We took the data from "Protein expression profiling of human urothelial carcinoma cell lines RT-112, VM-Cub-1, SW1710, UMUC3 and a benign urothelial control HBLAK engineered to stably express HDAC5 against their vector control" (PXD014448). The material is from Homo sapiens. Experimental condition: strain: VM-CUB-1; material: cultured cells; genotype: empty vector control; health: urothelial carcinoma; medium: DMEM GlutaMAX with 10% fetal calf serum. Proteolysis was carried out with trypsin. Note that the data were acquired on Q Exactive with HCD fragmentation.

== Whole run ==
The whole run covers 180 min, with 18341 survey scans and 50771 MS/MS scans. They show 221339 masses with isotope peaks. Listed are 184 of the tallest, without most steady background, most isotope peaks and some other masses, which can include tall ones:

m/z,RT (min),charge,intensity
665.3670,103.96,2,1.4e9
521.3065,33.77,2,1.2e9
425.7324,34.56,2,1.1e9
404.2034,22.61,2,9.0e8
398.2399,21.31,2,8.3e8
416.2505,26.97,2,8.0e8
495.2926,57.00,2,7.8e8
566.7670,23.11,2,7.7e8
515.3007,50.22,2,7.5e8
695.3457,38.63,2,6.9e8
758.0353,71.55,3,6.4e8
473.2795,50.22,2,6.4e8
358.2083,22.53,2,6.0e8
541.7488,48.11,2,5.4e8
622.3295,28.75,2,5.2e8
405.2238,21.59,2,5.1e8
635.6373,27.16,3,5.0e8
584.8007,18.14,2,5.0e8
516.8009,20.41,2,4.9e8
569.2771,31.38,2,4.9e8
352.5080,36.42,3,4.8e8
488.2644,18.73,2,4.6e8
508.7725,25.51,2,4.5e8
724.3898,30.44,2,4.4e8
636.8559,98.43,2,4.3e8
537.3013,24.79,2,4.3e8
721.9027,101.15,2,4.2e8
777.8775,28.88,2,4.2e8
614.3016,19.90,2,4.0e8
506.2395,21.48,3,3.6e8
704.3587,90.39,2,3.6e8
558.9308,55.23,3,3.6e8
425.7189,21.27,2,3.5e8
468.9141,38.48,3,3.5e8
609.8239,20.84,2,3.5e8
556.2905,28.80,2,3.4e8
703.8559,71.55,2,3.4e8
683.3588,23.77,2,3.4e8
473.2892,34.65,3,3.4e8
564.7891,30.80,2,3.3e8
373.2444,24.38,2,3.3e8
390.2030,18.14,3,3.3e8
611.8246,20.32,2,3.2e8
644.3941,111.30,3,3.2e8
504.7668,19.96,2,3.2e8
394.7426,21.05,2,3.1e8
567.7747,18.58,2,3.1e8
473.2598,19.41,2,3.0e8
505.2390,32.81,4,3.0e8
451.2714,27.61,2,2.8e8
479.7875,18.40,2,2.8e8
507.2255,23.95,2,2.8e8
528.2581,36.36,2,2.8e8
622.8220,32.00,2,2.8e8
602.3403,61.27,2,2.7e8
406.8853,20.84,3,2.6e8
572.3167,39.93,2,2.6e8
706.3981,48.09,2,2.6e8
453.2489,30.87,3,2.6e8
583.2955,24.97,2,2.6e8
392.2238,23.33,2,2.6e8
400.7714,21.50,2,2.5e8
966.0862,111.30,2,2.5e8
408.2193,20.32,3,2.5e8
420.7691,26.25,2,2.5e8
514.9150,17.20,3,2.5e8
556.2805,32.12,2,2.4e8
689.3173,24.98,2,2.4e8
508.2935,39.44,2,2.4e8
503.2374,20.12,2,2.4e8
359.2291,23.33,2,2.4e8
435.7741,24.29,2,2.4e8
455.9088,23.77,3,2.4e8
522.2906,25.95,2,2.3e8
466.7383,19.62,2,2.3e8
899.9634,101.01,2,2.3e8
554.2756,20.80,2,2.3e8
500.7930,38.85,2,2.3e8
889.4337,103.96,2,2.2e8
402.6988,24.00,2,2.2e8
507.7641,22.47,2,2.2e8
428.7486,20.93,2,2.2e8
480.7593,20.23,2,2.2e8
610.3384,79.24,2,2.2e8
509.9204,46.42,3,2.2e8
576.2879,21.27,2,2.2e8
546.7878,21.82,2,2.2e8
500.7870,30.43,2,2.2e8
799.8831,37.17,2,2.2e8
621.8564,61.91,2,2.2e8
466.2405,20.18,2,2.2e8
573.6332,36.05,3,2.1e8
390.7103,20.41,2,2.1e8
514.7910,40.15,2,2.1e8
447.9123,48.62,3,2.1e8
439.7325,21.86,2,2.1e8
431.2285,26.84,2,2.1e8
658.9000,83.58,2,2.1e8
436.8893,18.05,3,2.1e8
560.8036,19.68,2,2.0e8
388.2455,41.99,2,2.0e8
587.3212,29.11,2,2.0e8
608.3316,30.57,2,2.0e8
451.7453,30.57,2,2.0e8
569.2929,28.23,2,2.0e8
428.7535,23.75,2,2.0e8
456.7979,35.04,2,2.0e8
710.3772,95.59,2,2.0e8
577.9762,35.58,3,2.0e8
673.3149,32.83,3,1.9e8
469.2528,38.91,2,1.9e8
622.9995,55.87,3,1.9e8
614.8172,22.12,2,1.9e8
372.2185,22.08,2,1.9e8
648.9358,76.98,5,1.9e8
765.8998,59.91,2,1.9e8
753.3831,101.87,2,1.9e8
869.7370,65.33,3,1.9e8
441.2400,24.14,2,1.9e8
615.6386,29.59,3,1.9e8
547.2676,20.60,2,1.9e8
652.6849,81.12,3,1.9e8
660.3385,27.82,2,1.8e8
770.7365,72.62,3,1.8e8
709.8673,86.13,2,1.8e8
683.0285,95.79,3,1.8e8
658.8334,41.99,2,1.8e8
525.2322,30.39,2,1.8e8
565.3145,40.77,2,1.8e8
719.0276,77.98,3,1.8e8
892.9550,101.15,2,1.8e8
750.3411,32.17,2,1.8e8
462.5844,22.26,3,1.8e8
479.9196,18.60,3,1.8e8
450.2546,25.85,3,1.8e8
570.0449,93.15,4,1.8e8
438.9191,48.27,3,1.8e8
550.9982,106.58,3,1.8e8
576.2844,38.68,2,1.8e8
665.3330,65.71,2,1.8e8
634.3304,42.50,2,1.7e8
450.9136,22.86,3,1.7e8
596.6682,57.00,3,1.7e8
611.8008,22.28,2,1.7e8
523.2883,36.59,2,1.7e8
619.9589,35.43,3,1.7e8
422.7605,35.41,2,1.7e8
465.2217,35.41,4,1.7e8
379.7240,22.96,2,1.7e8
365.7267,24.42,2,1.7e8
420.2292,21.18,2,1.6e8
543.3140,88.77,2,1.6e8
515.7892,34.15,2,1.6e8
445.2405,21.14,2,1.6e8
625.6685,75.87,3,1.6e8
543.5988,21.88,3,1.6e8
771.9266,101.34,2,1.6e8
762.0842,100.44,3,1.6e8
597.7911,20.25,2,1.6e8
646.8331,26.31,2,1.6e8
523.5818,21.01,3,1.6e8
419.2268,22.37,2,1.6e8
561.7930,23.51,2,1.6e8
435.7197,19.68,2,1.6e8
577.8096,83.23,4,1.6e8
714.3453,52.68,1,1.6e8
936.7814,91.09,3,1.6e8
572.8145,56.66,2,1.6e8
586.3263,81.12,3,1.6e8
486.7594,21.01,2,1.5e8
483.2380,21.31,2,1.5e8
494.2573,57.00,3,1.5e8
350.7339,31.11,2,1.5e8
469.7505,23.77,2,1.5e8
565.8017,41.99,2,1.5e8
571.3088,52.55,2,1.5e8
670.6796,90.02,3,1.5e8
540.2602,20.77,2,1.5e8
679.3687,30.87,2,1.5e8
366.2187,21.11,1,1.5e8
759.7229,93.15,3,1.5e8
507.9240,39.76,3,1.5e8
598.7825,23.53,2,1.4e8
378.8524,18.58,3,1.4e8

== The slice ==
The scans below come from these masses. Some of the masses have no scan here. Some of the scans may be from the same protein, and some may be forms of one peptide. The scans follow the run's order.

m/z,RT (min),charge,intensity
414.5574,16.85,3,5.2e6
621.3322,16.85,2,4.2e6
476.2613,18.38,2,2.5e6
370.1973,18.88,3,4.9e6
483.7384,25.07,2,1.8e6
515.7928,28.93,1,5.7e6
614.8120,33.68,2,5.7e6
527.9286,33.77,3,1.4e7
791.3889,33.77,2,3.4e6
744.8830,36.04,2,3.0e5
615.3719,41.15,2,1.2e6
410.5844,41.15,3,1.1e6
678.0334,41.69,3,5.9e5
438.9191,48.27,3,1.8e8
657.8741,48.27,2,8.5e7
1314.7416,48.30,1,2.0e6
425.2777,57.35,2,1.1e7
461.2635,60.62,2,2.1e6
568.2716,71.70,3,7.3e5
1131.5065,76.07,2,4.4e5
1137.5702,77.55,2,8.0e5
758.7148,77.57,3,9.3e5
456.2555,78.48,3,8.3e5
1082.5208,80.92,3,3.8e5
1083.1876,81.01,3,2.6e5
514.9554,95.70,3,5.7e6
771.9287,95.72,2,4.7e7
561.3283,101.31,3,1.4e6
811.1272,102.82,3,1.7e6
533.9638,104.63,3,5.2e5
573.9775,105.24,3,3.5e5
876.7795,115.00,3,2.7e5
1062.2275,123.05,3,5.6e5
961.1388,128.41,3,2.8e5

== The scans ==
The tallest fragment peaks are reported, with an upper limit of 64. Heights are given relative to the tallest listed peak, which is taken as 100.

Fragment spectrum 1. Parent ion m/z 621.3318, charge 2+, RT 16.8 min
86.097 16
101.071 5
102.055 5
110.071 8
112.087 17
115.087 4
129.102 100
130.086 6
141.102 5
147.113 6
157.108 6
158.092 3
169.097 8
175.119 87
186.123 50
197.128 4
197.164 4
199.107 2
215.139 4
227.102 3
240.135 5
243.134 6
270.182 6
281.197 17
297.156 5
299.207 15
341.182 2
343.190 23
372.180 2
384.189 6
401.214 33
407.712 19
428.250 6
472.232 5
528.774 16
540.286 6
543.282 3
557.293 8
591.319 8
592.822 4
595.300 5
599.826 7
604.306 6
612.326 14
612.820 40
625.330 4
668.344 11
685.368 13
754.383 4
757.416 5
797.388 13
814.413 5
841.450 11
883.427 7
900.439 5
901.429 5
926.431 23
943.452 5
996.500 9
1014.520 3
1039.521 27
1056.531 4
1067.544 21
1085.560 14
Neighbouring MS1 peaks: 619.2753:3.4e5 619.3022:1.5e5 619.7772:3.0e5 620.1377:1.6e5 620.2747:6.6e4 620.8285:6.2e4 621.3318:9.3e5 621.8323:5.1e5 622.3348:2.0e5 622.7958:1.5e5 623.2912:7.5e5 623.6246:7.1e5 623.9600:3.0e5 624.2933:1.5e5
Top candidate: GKLEEQRPER
Match confidence: confident
From: Translationally-controlled tumor protein (TPT1, P13693)
Peak labels: y(1) 175.119 | b(2) 186.123 | precursor-NH3++ 612.820 | y(3) 401.214 | y(8)-NH3 1039.521 | y(7)-NH3 926.431 | y(5)++ 343.190 | b(9) 1067.544 | y(6)++ 407.712 | R-NH3 immonium 112.087 | b(3)-H2O 281.197 | L/I immonium 86.097 | y(8)++ 528.774 | b(3) 299.207 | precursor-H2O++ 612.326 | y(5) 685.368 | y(6)-NH3 797.388 | y(5)-NH3 668.344 | b(7) 841.450 | b(5) 557.293 | b(2)-NH3 169.097 | b(4) 428.250 | y(1)-H2O 157.108 | y(3)-NH3 384.189 | int. LE 243.134 | y(4)-NH3 540.286 | y(7) 943.452 | Q immonium 101.071 | y(7)++ 472.232 | y(6) 814.413 | E immonium 102.055 | y(9)++ 592.822 | y(8) 1056.531 | int. LE-CO 215.139 | y(1)-NH3 158.092 | int. PE 227.102 | int. PE-CO 199.107

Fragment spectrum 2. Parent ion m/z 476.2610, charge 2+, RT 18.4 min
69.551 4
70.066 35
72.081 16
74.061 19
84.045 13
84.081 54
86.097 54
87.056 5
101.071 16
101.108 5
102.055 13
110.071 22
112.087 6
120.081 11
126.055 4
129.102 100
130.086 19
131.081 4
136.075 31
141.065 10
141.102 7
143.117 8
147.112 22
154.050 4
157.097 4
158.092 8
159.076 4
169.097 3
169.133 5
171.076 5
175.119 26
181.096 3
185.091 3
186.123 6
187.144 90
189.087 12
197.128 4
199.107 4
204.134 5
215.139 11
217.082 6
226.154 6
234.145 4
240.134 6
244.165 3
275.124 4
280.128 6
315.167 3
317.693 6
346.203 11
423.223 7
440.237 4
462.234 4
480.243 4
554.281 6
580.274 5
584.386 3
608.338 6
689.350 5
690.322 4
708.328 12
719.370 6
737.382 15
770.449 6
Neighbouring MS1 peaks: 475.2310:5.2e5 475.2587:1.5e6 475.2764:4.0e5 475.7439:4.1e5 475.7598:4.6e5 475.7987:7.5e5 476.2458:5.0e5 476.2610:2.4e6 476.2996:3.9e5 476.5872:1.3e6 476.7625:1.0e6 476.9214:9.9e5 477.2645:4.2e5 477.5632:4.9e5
Top candidate: TIEKFE(+57.02)K
Match confidence: likely
From: Elongation factor 1-alpha 1 (EEF1A1, P68104) (or a close relative), if the peptide is right
Peak labels: y(1)-H2O 129.102 | a(2) 187.144 | L/I immonium 86.097 | K-NH3 immonium 84.081 | y(1) 147.112 | y(1)-NH3 130.086 | a(1) 74.061 | y(5) 737.382 | E-H2O immonium 84.045 | E immonium 102.055 | b(2) 215.139 | F immonium 120.081 | y(4) 608.338 | y(5)-H2O 719.370 | K immonium 101.108 | b(2)-H2O 197.128 | y(3) 480.243 | y(3)-H2O 462.234 | y(2)-H2O 315.167

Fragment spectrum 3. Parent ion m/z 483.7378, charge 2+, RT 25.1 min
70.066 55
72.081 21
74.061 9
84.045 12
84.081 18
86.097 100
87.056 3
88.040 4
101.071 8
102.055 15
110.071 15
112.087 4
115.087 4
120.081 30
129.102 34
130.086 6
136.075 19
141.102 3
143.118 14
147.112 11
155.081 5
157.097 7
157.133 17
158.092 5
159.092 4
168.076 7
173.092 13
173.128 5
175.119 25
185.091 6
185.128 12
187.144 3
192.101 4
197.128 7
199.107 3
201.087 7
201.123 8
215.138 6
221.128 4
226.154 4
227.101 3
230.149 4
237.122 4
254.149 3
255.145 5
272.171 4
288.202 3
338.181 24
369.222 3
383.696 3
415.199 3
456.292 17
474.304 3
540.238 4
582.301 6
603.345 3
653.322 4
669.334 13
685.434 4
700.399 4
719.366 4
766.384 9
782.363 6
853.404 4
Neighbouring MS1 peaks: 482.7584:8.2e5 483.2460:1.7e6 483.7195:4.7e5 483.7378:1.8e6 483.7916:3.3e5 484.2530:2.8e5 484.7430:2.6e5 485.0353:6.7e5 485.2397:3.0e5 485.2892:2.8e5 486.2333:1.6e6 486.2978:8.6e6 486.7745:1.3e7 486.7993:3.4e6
Top candidate: AEPSFYPR
Match confidence: confident
From: Nucleolar protein 11 (NOL11, Q9H8H0)
Peak labels: P immonium 70.066 | F immonium 120.081 | y(1) 175.119 | Y immonium 136.075 | E immonium 102.055 | y(5) 669.334 | a(2) 173.092 | E-H2O immonium 84.045 | y(6) 766.384 | b(2) 201.087 | y(4) 582.301 | y(1)-NH3 158.092 | y(2)-NH3 255.145 | y(2) 272.171 | R-NH3 immonium 112.087 | y(6)++ 383.696
Likely also present: LAELSDYR (2+), giving b(2) 185.128 | y(2) 338.181 | y(4) 540.238 | y(5) 653.322 | y(6) 782.363 | y(7) 853.404

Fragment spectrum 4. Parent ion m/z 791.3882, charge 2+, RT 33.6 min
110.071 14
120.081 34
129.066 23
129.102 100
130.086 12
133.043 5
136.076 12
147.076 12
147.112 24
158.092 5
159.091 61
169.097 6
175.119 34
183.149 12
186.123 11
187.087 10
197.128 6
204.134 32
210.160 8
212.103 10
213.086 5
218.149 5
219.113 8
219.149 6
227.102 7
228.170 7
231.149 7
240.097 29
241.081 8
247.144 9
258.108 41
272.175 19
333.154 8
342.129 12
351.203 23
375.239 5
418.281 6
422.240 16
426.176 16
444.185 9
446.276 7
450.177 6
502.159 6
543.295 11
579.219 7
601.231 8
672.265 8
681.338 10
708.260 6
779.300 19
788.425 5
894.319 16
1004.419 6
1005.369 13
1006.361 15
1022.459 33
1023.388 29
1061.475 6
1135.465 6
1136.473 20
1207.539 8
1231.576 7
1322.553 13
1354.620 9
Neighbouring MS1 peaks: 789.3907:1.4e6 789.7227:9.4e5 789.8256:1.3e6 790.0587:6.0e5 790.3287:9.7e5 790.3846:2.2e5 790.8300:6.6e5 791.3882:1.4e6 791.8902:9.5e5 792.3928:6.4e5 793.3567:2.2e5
Top candidate: KVFANPEDC(+57.02)VAFGK
Match confidence: confident
From: Microsomal glutathione S-transferase 1 (MGST1, P10620)
Peak labels: y(1)-H2O 129.102 | F immonium 120.081 | y(9) 1022.459 | y(2) 204.134 | y(1) 147.112 | y(3) 351.203 | y(4) 422.240 | int. PED 342.129 | y(1)-NH3 130.086 | b(5)-NH3 543.295 | y(2)-H2O 186.123 | y(6) 681.338 | y(12) 1354.620 | int. FAN 333.154 | y(11) 1207.539 | b(2)-H2O 210.160 | int. PEDC(+57.02)V 601.231 | int. PEDC(+57.02)VA 672.265 | b(4) 446.276 | b(2) 228.170 | b(11) 1231.576 | int. PEDC(+57.02) 502.159 | a(4) 418.281 | b(9) 1061.475 | b(3) 375.239 | C(cam) immonium 133.043

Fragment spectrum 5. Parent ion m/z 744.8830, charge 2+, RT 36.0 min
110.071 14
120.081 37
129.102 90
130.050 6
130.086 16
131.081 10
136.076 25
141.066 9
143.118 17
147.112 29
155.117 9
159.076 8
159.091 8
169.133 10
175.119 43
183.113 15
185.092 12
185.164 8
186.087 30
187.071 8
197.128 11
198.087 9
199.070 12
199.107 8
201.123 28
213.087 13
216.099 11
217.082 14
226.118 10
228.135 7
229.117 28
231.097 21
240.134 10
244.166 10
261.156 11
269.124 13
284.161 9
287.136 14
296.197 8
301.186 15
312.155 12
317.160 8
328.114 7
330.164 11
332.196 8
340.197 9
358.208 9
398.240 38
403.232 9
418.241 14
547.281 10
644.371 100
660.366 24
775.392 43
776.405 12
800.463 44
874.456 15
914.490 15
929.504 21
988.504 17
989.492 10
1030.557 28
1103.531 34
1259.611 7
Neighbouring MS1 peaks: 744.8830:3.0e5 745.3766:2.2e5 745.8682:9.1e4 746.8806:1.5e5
Top candidate: LDTETEGVPSTAIR
Match confidence: confident
From: Cyclin-dependent kinase 2 (CDK2, P24941)
Peak labels: y(6) 644.371 | y(8) 800.463 | y(1) 175.119 | y(10) 1030.557 | b(2) 229.117 | a(2) 201.123 | y(9) 929.504 | b(3)-H2O 312.155 | b(3) 330.164 | int. VPS 284.161
Likely also present: AGTGVDNVDLEAATR (2+), giving b(4) 287.136 | y(4) 418.241 | y(5) 547.281 | y(6) 660.366 | y(7) 775.392 | y(9) 988.504 | y(10) 1103.531

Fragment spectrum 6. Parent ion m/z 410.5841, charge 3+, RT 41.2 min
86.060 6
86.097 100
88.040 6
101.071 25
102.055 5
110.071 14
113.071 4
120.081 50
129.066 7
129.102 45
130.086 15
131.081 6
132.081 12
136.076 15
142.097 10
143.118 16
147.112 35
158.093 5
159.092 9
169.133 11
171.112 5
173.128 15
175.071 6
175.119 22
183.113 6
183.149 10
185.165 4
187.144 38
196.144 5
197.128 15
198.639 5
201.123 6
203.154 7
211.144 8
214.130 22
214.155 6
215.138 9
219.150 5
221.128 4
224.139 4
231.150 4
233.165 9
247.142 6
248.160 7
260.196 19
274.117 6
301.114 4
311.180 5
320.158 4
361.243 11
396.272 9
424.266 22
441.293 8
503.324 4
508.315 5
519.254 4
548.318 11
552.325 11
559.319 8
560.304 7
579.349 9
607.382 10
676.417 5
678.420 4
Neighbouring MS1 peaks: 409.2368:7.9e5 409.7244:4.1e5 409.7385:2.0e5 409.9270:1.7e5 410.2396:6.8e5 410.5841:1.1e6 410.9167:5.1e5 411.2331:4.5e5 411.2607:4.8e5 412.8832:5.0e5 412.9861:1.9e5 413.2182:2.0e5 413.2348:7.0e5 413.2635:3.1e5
Top candidate: RGPLQVAFTIK
Match confidence: confident
From: NADPH:adrenodoxin oxidoreductase, mitochondrial (FDXR, P22570)
Peak labels: L/I immonium 86.097 | F immonium 120.081 | y(1)-H2O 129.102 | y(1) 147.112 | Q immonium 101.071 | b(2) 214.130 | b(4) 424.266 | y(2) 260.196 | y(1)-NH3 130.086 | b(5) 552.325 | y(3) 361.243 | y(5) 579.349 | a(4) 396.272 | b(3) 311.180 | y(4) 508.315 | y(6) 678.420 | int. AFT 320.158

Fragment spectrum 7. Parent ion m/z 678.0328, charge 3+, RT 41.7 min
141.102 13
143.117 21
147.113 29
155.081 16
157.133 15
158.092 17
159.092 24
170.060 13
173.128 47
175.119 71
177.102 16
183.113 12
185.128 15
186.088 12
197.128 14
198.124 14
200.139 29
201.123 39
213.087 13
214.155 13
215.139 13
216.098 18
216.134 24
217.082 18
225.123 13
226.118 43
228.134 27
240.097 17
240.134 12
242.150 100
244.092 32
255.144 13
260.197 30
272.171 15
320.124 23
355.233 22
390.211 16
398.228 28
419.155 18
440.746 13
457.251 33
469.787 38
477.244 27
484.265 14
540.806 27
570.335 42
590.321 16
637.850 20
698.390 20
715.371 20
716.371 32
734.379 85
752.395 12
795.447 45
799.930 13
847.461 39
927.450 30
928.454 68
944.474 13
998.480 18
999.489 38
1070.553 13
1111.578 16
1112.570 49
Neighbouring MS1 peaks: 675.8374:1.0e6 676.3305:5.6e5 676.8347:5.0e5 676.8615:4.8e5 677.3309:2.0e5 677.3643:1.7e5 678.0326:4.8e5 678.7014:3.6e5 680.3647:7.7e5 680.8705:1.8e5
Top candidate: VIPGFSDFSLSHTLGDPIK isolated at M+2
Match confidence: possible
From: Dynein axonemal heavy chain 3 (DNAH3, Q8TD57), if the peptide is right
Peak labels: y(2) 260.197 | y(1) 147.113 | y(10)++ 540.806 | y(13)++ 715.371 | y(9)++ 484.265 | y(8)++ 440.746

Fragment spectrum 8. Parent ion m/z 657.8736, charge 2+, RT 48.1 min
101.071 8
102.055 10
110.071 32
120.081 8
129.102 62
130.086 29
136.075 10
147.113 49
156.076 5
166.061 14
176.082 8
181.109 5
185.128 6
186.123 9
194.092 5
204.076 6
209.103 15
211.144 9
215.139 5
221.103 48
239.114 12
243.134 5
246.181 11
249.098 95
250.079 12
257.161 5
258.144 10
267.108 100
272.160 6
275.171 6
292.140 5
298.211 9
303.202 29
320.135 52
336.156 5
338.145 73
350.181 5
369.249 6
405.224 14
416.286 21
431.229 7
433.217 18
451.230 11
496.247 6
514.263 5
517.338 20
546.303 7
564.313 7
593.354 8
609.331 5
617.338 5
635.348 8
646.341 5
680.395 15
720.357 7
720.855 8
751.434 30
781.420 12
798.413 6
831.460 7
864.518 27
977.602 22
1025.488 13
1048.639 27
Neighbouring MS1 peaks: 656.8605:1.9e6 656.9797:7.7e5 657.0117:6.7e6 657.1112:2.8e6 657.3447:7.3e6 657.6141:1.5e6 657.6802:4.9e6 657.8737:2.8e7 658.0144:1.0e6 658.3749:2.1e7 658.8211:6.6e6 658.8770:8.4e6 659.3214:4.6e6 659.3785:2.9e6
Top candidate: EHALLAYTLGVK
Match confidence: confident
From: Elongation factor 1-alpha 1 (EEF1A1, P68104) (or a close relative)
Peak labels: b(2) 267.108 | b(2)-H2O 249.098 | b(3) 338.145 | y(1)-H2O 129.102 | b(3)-H2O 320.135 | y(1) 147.113 | H immonium 110.071 | y(7) 751.434 | y(3) 303.202 | y(1)-NH3 130.086 | y(10) 1048.639 | y(8) 864.518 | y(9) 977.602 | y(4) 416.286 | y(5) 517.338 | b(4)-H2O 433.217 | y(6) 680.395 | int. HA 209.103 | a(2) 239.114 | b(4) 451.230 | y(2) 246.181 | a(1) 102.055 | Y immonium 136.075 | int. ALL 298.211 | y(11)++ 593.354 | b(6) 635.348 | b(5)-H2O 546.303 | b(5) 564.313 | b(7) 798.413 | int. ALLA 369.249 | int. TLG 272.160 | int. AL 185.128 | int. TL 215.139 | int. HA-CO 181.109 | b(6)-H2O 617.338 | int. AYT 336.156

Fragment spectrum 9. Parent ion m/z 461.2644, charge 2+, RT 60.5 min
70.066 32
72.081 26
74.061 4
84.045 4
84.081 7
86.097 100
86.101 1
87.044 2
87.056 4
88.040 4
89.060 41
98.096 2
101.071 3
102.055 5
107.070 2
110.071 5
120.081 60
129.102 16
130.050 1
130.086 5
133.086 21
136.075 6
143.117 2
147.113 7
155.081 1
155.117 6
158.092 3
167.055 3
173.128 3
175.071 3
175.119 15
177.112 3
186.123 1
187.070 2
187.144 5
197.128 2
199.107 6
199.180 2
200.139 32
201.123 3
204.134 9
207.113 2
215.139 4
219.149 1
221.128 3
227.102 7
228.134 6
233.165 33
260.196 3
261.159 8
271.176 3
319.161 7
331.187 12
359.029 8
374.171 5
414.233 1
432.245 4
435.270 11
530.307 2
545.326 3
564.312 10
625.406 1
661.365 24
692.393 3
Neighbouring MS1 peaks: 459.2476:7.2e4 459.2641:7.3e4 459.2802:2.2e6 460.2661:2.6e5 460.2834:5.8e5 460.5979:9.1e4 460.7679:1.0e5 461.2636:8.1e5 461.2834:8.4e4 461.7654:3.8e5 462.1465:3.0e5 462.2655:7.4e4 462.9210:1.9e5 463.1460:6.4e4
Top candidate: FIPEFIR
Match confidence: possible
From: Dolichol-phosphate mannosyltransferase subunit 1 (DPM1, O60762), if the peptide is right
Peak labels: L/I immonium 86.097 | F immonium 120.081 | a(2) 233.165 | P immonium 70.066 | y(5) 661.365 | y(1) 175.119 | y(5)++ 331.187 | y(3) 435.270 | y(4) 564.312 | b(2) 261.159 | int. PE 227.102 | int. PE-CO 199.107 | E immonium 102.055 | int. PEF 374.171 | E-H2O immonium 84.045 | y(1)-NH3 158.092 | y(2)-NH3 271.176

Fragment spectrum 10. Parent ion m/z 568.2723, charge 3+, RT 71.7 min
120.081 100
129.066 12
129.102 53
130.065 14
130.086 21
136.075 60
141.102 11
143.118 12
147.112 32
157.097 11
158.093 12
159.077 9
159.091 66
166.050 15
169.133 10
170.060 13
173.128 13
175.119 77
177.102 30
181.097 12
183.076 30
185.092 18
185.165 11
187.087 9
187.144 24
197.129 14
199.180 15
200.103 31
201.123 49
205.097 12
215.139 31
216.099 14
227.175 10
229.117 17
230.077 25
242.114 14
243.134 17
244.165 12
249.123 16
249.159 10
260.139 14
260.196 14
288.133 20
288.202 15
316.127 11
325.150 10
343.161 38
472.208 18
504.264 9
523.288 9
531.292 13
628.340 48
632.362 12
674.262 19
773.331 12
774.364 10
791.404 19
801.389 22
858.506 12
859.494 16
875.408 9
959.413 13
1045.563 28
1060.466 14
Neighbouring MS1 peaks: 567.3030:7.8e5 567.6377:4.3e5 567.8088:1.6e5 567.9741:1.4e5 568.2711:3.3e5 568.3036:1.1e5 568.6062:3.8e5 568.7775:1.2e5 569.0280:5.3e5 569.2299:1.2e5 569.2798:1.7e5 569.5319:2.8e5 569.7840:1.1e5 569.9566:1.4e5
Top candidate: ITWEITWVSDHC(+57.02)R
Match confidence: confident
From: Frizzled-6 (FZD6, O60353)
Peak labels: y(1) 175.119 | W immonium 159.091 | b(2) 215.139 | a(2) 187.144 | y(5) 674.262 | y(3) 472.208 | b(2)-H2O 197.129 | y(8) 1060.466 | y(7) 959.413 | y(6) 773.331 | y(1)-NH3 158.093

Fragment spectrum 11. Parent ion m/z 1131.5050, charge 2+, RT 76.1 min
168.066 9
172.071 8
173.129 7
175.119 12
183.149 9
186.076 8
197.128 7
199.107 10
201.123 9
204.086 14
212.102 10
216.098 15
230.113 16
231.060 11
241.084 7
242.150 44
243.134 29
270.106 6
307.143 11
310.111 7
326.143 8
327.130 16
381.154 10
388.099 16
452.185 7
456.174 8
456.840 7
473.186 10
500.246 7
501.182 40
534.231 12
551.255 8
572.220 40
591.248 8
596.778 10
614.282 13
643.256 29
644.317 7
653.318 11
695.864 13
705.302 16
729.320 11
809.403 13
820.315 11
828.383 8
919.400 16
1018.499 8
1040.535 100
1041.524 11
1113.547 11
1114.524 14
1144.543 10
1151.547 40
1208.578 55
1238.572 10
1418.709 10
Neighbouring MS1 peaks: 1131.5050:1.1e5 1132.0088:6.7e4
Top candidate: unassigned

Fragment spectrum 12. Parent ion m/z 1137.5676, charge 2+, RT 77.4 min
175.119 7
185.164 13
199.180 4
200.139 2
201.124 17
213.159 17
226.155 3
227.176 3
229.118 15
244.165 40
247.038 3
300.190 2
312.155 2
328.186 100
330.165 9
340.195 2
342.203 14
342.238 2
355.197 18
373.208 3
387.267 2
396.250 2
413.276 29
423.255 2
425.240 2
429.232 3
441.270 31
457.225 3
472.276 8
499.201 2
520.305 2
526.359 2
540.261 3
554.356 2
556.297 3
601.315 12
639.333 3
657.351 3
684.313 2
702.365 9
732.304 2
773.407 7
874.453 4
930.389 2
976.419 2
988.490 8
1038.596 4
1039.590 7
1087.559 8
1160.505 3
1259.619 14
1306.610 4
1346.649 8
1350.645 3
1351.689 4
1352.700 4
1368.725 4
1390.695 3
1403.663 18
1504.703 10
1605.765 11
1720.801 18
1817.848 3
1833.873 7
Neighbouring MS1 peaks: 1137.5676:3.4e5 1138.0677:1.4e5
Top candidate: IVDIIDTTGSGDVNTATEVEPK
Match confidence: confident
From: Tripeptidyl-peptidase 2 (TPP2, P29144)
Peak labels: b(3) 328.186 | y(2) 244.165 | b(4) 441.270 | a(4) 413.276 | y(14) 1403.663 | y(3)-H2O 355.197 | y(17) 1720.801 | int. DI-CO 201.124 | b(2) 213.159 | int. DI 229.118 | int. DII 342.203 | y(12) 1259.619 | a(2) 185.164 | y(5) 601.315 | y(16) 1605.765 | y(15) 1504.703 | int. IDT 330.165 | y(6) 702.365 | y(9) 988.490 | y(4) 472.276 | y(10) 1087.559 | y(13) 1346.649 | y(18) 1833.873 | y(7) 773.407 | y(8) 874.453 | int. II-CO 199.180 | y(2)-H2O 226.155 | y(3) 373.208 | int. II 227.176 | int. DIID 457.225 | a(5) 526.359 | a(3) 300.190 | b(5) 554.356 | b(4)-H2O 423.255 | int. IDT-H2O 312.155

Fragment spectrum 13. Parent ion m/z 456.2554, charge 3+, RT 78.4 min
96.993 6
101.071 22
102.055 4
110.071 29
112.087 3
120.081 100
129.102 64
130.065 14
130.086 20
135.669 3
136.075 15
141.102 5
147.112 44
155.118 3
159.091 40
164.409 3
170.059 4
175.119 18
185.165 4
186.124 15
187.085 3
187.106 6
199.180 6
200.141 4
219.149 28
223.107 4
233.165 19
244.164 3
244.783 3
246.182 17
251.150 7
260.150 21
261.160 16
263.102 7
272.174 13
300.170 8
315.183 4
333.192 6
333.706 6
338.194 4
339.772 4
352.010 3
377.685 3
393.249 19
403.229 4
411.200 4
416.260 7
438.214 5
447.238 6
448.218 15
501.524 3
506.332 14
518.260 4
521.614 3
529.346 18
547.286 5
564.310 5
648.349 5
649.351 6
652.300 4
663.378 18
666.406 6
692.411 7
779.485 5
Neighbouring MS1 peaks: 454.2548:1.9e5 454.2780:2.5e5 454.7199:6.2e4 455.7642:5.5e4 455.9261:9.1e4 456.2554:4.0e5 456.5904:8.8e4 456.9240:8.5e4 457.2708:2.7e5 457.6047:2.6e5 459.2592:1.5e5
Top candidate: GKFDVQWIFVK
Match confidence: confident
From: YTH domain-containing family protein 1 (YTHDF1, Q9BYJ9)
Peak labels: F immonium 120.081 | y(1)-H2O 129.102 | y(1) 147.112 | W immonium 159.091 | Q immonium 101.071 | y(1)-NH3 130.086 | y(3) 393.249 | int. IF-CO 233.165 | y(2) 246.182 | int. IF 261.160 | b(4) 448.218 | b(2) 186.124 | y(4) 506.332 | int. WI-CO 272.174 | int. WI 300.170 | int. FD 263.102 | y(5) 692.411 | b(3) 333.192 | int. WIF 447.238 | b(5) 547.286 | y(5)-NH3++ 338.194 | b(3)-H2O 315.183

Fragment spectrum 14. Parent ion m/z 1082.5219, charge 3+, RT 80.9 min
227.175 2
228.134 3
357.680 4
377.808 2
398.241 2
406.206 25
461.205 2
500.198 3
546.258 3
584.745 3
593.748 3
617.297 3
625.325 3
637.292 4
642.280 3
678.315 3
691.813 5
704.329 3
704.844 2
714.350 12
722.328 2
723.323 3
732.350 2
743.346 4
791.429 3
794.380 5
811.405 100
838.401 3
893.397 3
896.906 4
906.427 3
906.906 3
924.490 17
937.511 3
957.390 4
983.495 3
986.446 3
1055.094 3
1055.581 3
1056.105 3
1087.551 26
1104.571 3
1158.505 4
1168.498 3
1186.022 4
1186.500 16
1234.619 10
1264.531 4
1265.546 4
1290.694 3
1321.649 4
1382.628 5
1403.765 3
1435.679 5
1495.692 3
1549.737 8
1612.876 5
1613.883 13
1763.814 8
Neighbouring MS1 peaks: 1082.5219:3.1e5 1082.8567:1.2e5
Top candidate: VTPTGPC(+57.02)SYGHGATPVLGGNSFYLPPAGAAGDR isolated at M+1
Match confidence: probable
From: Protein jagged-2 (JAG2, Q9Y219)
Peak labels: y(9) 811.405 | y(11) 1087.551 | y(9)++ 406.206 | y(10) 924.490 | y(8) 714.350 | y(12) 1234.619 | y(16) 1549.737 | y(14) 1435.679 | y(9)-NH3 794.380 | y(13) 1321.649 | y(8)++ 357.680 | y(7) 617.297 | y(6) 546.258 | int. LGG 228.134

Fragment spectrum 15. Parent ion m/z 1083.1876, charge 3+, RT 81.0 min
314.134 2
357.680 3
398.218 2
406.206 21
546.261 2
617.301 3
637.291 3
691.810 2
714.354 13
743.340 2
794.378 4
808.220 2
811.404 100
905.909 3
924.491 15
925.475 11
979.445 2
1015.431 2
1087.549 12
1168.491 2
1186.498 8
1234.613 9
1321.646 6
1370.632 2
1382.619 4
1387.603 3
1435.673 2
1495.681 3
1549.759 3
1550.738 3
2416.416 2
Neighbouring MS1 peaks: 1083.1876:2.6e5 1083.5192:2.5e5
Top candidate: VTPTGPC(+57.02)SYGHGATPVLGGNSFYLPPAGAAGDR isolated at M+3
Match confidence: likely
Lower-ranked matches: VTPTGPC(+57.02)SYGHGATPVLGGN(+0.98)SFYLPPAGAAGDR isolated at M+2 [unlikely]
From: Protein jagged-2 (JAG2, Q9Y219)
Peak labels, assuming the first: y(9) 811.404 | y(9)++ 406.206 | y(10) 924.491 | y(8) 714.354 | y(11) 1087.549 | y(12) 1234.613 | y(13) 1321.646 | y(9)-NH3 794.378 | y(8)++ 357.680 | y(16) 1549.759 | y(7) 617.301 | y(6) 546.261 | y(14) 1435.673

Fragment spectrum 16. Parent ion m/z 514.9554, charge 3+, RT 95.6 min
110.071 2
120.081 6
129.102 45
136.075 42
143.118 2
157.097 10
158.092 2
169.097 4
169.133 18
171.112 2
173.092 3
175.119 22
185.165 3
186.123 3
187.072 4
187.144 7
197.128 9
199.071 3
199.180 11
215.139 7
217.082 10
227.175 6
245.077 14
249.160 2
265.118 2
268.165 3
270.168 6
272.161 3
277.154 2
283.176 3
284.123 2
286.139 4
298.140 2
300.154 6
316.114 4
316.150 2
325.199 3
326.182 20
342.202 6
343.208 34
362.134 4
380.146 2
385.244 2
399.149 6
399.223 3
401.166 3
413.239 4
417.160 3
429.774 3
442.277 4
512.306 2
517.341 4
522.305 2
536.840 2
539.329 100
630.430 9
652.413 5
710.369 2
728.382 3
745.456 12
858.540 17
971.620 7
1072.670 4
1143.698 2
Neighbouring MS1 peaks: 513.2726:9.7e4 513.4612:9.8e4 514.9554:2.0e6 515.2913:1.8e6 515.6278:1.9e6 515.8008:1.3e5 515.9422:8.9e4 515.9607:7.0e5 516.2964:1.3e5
Top candidate: LLDAVDTYIPVPAR
Match confidence: confident
From: Elongation factor Tu, mitochondrial (TUFM, P49411)
Peak labels: y(5) 539.329 | Y immonium 136.075 | y(3) 343.208 | y(1) 175.119 | y(3)-NH3 326.182 | int. PV-CO 169.133 | a(2) 199.180 | int. DT 217.082 | int. PV 197.128 | b(3) 342.202 | int. LDA 300.154 | y(5)++ 270.168 | b(2) 227.175 | y(6) 652.413 | int. DAV 286.139 | int. DTY-H2O 362.134 | b(4) 413.239 | int. PA 169.097 | y(4) 442.277 | int. DA 187.072 | int. VPA 268.165 | int. LDAV 399.223 | y(3)-H2O 325.199 | b(7) 728.382 | int. DT-H2O 199.071 | b(7)-H2O 710.369 | b(5) 512.306 | int. TY 265.118 | a(4) 385.244 | int. AV-CO 143.118 | int. YI 277.154 | int. YI-CO 249.160 | int. AV 171.112 | y(1)-NH3 158.092 | int. DTY 380.146 | int. VDT 316.150 | int. VDT-H2O 298.140 | y(5)-NH3 522.305
Likely also present: GVDEATIIDILTKR (3+), giving b(2) 157.097 | b(4) 401.166 | y(4) 517.341 | y(5) 630.430 | y(6) 745.456 | y(7) 858.540 | y(8) 971.620 | y(9) 1072.670

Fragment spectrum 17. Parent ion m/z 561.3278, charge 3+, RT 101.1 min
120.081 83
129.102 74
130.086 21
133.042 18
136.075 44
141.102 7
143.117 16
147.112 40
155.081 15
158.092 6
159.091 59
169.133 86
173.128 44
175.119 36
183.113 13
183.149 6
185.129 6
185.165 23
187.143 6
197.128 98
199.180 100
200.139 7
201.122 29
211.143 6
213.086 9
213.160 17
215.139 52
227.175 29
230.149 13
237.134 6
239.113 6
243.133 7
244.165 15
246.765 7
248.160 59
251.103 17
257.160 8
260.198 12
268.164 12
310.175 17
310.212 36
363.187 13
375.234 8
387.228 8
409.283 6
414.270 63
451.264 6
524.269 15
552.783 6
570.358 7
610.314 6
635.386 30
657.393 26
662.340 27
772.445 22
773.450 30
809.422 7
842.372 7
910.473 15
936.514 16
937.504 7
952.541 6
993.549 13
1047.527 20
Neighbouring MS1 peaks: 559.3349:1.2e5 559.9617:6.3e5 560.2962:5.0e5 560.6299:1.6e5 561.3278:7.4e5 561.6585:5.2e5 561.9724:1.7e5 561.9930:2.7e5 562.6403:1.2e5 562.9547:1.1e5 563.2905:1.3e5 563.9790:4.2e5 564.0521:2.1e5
Top candidate: LLPVLVHTFWIDTK
Match confidence: confident
From: Metaxin-1 (MTX1, Q13505)
Peak labels: a(2) 199.180 | F immonium 120.081 | y(1)-H2O 129.102 | y(2) 248.160 | W immonium 159.091 | y(1) 147.112 | int. LPV 310.212 | b(2) 227.175 | y(5) 662.340 | y(1)-NH3 130.086 | y(8) 1047.527 | y(7) 910.473 | y(8)++ 524.269 | y(3) 363.187 | y(2)-H2O 230.149 | y(6) 809.422 | int. PVLV 409.283 | int. LVHT 451.264

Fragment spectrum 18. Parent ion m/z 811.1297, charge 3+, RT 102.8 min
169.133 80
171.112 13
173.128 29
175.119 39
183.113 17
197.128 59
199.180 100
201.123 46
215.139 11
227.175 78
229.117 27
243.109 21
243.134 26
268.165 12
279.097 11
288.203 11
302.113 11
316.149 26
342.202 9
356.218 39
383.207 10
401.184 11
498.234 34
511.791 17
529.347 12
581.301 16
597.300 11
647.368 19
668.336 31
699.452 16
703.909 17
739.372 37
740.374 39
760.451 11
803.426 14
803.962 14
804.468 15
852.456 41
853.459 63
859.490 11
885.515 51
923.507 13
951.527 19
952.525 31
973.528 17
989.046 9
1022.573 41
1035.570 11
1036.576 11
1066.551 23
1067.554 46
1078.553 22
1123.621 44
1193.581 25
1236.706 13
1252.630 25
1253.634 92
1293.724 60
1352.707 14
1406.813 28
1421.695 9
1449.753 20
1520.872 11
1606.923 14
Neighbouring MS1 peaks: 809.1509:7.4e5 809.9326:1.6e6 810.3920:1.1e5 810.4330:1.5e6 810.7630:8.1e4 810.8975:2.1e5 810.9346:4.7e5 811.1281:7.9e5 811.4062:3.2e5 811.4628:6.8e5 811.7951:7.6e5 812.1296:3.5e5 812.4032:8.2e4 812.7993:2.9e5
Top candidate: LLEVNQQSLLGLTHGEAVQLLR
Match confidence: confident
From: Protein scribble homolog (SCRIB, Q14160)
Peak labels: a(2) 199.180 | b(2) 227.175 | y(12) 1293.724 | y(8) 885.515 | y(10) 1123.621 | y(9) 1022.573 | y(1) 175.119 | b(3) 356.218 | y(13) 1406.813 | y(12)++ 647.368 | y(13)++ 703.909 | y(9)++ 511.791 | y(6) 699.452 | y(15)++ iso1 804.468 | y(15) 1606.923 | y(15)++ 803.962 | y(17)-NH3++ 923.507 | y(11) 1236.706 | y(4) 529.347 | y(2) 288.203 | y(16)-NH3++ 859.490 | y(14)++ 760.451 | y(18)++ 989.046 | int. LEV 342.202
Likely also present: AVPVWDVLASGYVSR (2+), giving b(2) 171.112 | b(3) 268.165 | y(5) 581.301 | b(6) 668.336 | y(7) 739.372 | y(8) 852.456 | b(9) 951.527 | y(10) 1066.551 | y(11) 1252.630

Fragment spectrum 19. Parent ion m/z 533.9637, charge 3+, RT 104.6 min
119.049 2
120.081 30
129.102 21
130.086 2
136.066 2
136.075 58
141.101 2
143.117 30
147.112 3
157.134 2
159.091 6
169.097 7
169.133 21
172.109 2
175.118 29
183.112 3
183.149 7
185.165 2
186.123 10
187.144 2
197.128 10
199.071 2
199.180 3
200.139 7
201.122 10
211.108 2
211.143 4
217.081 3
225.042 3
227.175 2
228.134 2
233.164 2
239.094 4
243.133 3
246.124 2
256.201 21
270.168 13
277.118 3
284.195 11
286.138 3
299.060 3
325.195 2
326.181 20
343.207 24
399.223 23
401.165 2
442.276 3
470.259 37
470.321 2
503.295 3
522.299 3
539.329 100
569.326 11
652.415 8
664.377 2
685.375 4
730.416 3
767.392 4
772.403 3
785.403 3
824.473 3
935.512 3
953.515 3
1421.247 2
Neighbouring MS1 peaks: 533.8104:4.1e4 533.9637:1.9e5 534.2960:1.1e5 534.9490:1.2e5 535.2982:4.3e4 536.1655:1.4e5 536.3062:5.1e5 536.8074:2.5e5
Relative to scan 16, the neutral mass is about 57.02 Da heavier. The peaks in common include that scan's y(1), y(3), y(4), y(5), y(5)++ and y(6). Moved by the same mass: scan 16's b(2) to 284.195, b(3) to 399.223, b(4) to 470.259, b(5) to 569.326, b(7) to 785.403.
Top candidate: (+57.02)-LLDAVDTYIPVPAR
Match confidence: likely
From: Elongation factor Tu, mitochondrial (TUFM, P49411), if the peptide is right
Peak labels: y(5) 539.329 | Y immonium 136.075 | b(4) 470.259 | a(1) 143.117 | y(1) 175.118 | y(3) 343.207 | b(3) 399.223 | int. PV-CO 169.133 | a(2) 256.201 | y(3)-NH3 326.181 | y(5)++ 270.168 | b(2) 284.195 | b(5) 569.326 | int. PV 197.128 | y(6) 652.415 | int. PA 169.097 | int. IP-CO 183.149 | b(7)-H2O 767.392 | int. IP 211.143 | int. DT 217.081 | b(7) 785.403 | int. DAV 286.138 | y(4) 442.276 | y(5)-NH3 522.299 | int. PA-CO 141.101 | int. DAVD 401.165 | y(3)-H2O 325.195 | y(3)++ 172.109 | int. DT-H2O 199.071

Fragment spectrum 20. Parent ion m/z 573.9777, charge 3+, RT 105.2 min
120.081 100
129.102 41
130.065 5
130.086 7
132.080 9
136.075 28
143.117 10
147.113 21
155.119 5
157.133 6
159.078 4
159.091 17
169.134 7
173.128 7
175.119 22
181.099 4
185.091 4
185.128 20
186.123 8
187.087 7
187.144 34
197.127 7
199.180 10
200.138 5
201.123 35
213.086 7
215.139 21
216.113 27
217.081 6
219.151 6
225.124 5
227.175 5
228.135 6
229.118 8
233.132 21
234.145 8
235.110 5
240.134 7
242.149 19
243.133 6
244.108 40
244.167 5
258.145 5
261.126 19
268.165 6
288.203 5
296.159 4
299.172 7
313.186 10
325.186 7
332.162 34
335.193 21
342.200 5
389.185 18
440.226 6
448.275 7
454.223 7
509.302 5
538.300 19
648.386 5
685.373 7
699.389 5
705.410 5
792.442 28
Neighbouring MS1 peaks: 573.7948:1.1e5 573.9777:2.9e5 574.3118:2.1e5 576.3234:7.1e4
Top candidate: GWITIDEISGSIITSK
Match confidence: confident
From: Desmocollin-3 (DSC3, Q14574), a common contaminant
Peak labels: y(1)-H2O 129.102 | b(2) 244.108 | y(8) 792.442 | a(2) 216.113 | y(1) 147.113 | y(3) 335.193 | y(3)-H2O++ 159.091 | y(2) 234.145 | y(4) 448.275 | int. ISG-H2O 240.134 | y(1)-NH3 130.086 | b(4)-H2O 440.226 | int. ISG 258.145 | y(7) 705.410 | y(6) 648.386

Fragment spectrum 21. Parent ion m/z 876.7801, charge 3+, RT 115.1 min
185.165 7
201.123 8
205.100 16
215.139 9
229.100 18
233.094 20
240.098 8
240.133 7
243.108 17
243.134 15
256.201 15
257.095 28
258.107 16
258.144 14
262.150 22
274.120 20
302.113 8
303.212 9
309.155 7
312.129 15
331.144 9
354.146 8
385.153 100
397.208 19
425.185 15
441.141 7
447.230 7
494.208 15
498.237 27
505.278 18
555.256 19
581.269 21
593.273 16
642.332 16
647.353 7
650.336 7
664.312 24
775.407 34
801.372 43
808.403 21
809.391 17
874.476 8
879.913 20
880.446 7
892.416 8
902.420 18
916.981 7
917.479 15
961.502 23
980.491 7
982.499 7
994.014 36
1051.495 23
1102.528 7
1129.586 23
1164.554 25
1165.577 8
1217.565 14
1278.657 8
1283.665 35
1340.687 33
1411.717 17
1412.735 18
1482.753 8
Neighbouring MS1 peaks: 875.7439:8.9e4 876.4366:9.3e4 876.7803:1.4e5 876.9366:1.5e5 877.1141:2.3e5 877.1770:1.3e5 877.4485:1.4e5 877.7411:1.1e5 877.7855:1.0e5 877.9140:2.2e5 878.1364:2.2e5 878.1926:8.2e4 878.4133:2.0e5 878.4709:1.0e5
Top candidate: C(+39.99)LQLGSPGPGPVAAGPGPASVSGLAAGSGR
Match confidence: likely
From: Uncharacterized protein KIAA2013 (KIAA2013, Q8IYS2), if the peptide is right
Peak labels: b(3) 385.153 | y(24)++ 994.014 | y(15) 1283.665 | y(9) 775.407 | y(16) 1340.687 | b(2) 257.095 | b(4) 498.237 | y(11) 961.502 | y(13) 1129.586 | b(5) 555.256 | a(2) 229.100 | int. PGPGPV 505.278 | y(17) 1411.717 | y(15)++ 642.332 | y(22)++ iso1 917.479 | int. LGS 258.144 | y(10) 874.476 | y(18) 1482.753 | y(22)++ 916.981 | int. LGS-H2O 240.133 | int. PGPG 309.155 | y(5) 447.230

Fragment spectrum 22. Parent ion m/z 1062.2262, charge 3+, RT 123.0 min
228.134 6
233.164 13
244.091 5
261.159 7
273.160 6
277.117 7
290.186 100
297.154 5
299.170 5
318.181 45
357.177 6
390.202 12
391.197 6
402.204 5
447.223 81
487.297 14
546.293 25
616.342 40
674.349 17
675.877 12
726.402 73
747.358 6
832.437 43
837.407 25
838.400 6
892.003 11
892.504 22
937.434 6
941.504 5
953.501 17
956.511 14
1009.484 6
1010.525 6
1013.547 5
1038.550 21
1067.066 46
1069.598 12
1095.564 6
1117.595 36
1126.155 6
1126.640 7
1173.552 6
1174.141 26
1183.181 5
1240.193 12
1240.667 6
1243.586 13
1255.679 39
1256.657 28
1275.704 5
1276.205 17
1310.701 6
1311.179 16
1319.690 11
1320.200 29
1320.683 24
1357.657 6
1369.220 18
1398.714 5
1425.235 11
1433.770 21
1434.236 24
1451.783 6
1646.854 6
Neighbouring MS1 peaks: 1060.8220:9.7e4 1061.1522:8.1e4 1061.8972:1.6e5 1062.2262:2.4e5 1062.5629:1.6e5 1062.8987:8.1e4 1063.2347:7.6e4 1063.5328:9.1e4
Top candidate: GVSFDQAN(+0.98)NLLIEPARIEEEELTLTILR
Match confidence: unlikely
Lower-ranked matches: GVSFDQ(+0.98)ANNLLIEPARIEEEELTLTILR [unlikely]; GVSFDQANNLLIEPARIEEEELTLTILR isolated at M+1 [unlikely]; GVSFDQANN(+0.98)LLIEPARIEEEELTLTILR [unlikely]
From: Protein scribble homolog (SCRIB, Q14160), if the peptide is right
Peak labels, assuming the first: y(15)++ iso1 892.504 | y(22)++ 1276.205 | y(16)++ 956.511 | y(18)++ 1069.598 | y(15)++ 892.003 | b(4) 391.197 | y(21)++ 1240.667 | y(19)++ 1126.155 | y(20)++ 1183.181

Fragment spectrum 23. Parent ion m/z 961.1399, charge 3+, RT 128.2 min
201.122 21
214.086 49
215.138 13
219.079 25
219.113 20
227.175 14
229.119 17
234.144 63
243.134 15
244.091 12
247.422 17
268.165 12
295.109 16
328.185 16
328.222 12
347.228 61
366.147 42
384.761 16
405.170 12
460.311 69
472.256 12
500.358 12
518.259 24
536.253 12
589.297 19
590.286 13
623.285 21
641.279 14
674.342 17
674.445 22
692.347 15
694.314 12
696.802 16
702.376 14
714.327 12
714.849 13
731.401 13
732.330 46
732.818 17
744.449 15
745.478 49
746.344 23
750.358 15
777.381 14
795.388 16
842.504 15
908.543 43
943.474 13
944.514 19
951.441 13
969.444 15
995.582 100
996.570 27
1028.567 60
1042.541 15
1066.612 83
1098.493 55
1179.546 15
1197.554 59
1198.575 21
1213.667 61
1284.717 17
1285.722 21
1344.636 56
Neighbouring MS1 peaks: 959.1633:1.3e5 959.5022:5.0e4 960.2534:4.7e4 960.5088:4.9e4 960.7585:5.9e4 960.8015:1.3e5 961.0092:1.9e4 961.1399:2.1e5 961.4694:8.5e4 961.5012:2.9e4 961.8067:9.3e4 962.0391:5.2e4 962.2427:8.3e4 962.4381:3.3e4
Top candidate: (+42.01)-VDLTQVM(+15.99)DDEVFM(+15.99)AFASYATIILSK
Match confidence: probable
From: Microsomal glutathione S-transferase 1 (MGST1, P10620)
Peak labels: y(9) 995.582 | y(10) 1066.612 | y(4) 460.311 | y(2) 234.144 | y(3) 347.228 | y(21)-NH3++ 1197.554 | y(7) 745.478 | y(8) 908.543 | int. FM(+15.99)A 366.147 | y(6) 674.445 | y(12) iso1 1285.722 | a(2) 229.119 | y(12) 1284.717 | int. TII 328.222

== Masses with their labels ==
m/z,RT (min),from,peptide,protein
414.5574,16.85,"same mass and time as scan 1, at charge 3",GKLEEQRPER,TPT1
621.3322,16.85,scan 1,GKLEEQRPER,TPT1
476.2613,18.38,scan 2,TIEKFE(+57.02)K (uncertain),"EEF1A1 (or a close relative), if the peptide is right"
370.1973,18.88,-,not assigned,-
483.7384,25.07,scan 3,AEPSFYPR,NOL11
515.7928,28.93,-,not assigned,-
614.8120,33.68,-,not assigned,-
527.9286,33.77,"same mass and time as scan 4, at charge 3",KVFANPEDC(+57.02)VAFGK,MGST1
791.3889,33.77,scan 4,KVFANPEDC(+57.02)VAFGK,MGST1
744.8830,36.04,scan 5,LDTETEGVPSTAIR,CDK2
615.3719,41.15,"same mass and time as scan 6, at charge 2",RGPLQVAFTIK,FDXR
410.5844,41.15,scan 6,RGPLQVAFTIK,FDXR
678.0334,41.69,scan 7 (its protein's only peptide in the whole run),VIPGFSDFSLSHTLGDPIK isolated at M+2 (uncertain),"DNAH3, if the peptide is right (rests on one peptide)"
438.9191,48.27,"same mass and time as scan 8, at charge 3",EHALLAYTLGVK,EEF1A1 (or a close relative)
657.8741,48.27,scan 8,EHALLAYTLGVK,EEF1A1 (or a close relative)
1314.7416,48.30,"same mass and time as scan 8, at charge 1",EHALLAYTLGVK,EEF1A1 (or a close relative)
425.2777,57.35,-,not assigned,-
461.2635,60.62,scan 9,FIPEFIR (uncertain),"DPM1, if the peptide is right"
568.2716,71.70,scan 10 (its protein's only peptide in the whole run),ITWEITWVSDHC(+57.02)R,FZD6 (rests on one peptide)
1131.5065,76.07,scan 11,not assigned,-
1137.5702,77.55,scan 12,IVDIIDTTGSGDVNTATEVEPK,TPP2
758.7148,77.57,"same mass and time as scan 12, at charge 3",IVDIIDTTGSGDVNTATEVEPK,TPP2
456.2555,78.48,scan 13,GKFDVQWIFVK,YTHDF1
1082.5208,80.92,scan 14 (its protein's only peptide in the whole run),VTPTGPC(+57.02)SYGHGATPVLGGNSFYLPPAGAAGDR isolated at M+1,JAG2 (rests on one peptide)
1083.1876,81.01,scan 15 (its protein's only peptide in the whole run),VTPTGPC(+57.02)SYGHGATPVLGGNSFYLPPAGAAGDR isolated at M+3 (uncertain),JAG2 (rests on one peptide)
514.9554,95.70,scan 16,LLDAVDTYIPVPAR,TUFM
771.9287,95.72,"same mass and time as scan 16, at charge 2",LLDAVDTYIPVPAR,TUFM
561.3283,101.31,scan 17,LLPVLVHTFWIDTK,MTX1
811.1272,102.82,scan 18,LLEVNQQSLLGLTHGEAVQLLR,SCRIB
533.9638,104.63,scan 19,(+57.02)-LLDAVDTYIPVPAR (uncertain),"TUFM, if the peptide is right"
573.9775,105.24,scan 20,GWITIDEISGSIITSK,"DSC3, a contaminant"
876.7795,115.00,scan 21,C(+39.99)LQLGSPGPGPVAAGPGPASVSGLAAGSGR (uncertain),"KIAA2013, if the peptide is right"
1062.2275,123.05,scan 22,GVSFDQAN(+0.98)NLLIEPARIEEEELTLTILR (only a guess),"SCRIB, if the peptide is right"
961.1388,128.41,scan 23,(+42.01)-VDLTQVM(+15.99)DDEVFM(+15.99)AFASYATIILSK,MGST1

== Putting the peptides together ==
- Scans 4 and 23: 2 peptides of Microsomal glutathione S-transferase 1 (MGST1, P10620). These scans cover residues 2-26 and 42-55 of its 155 residues.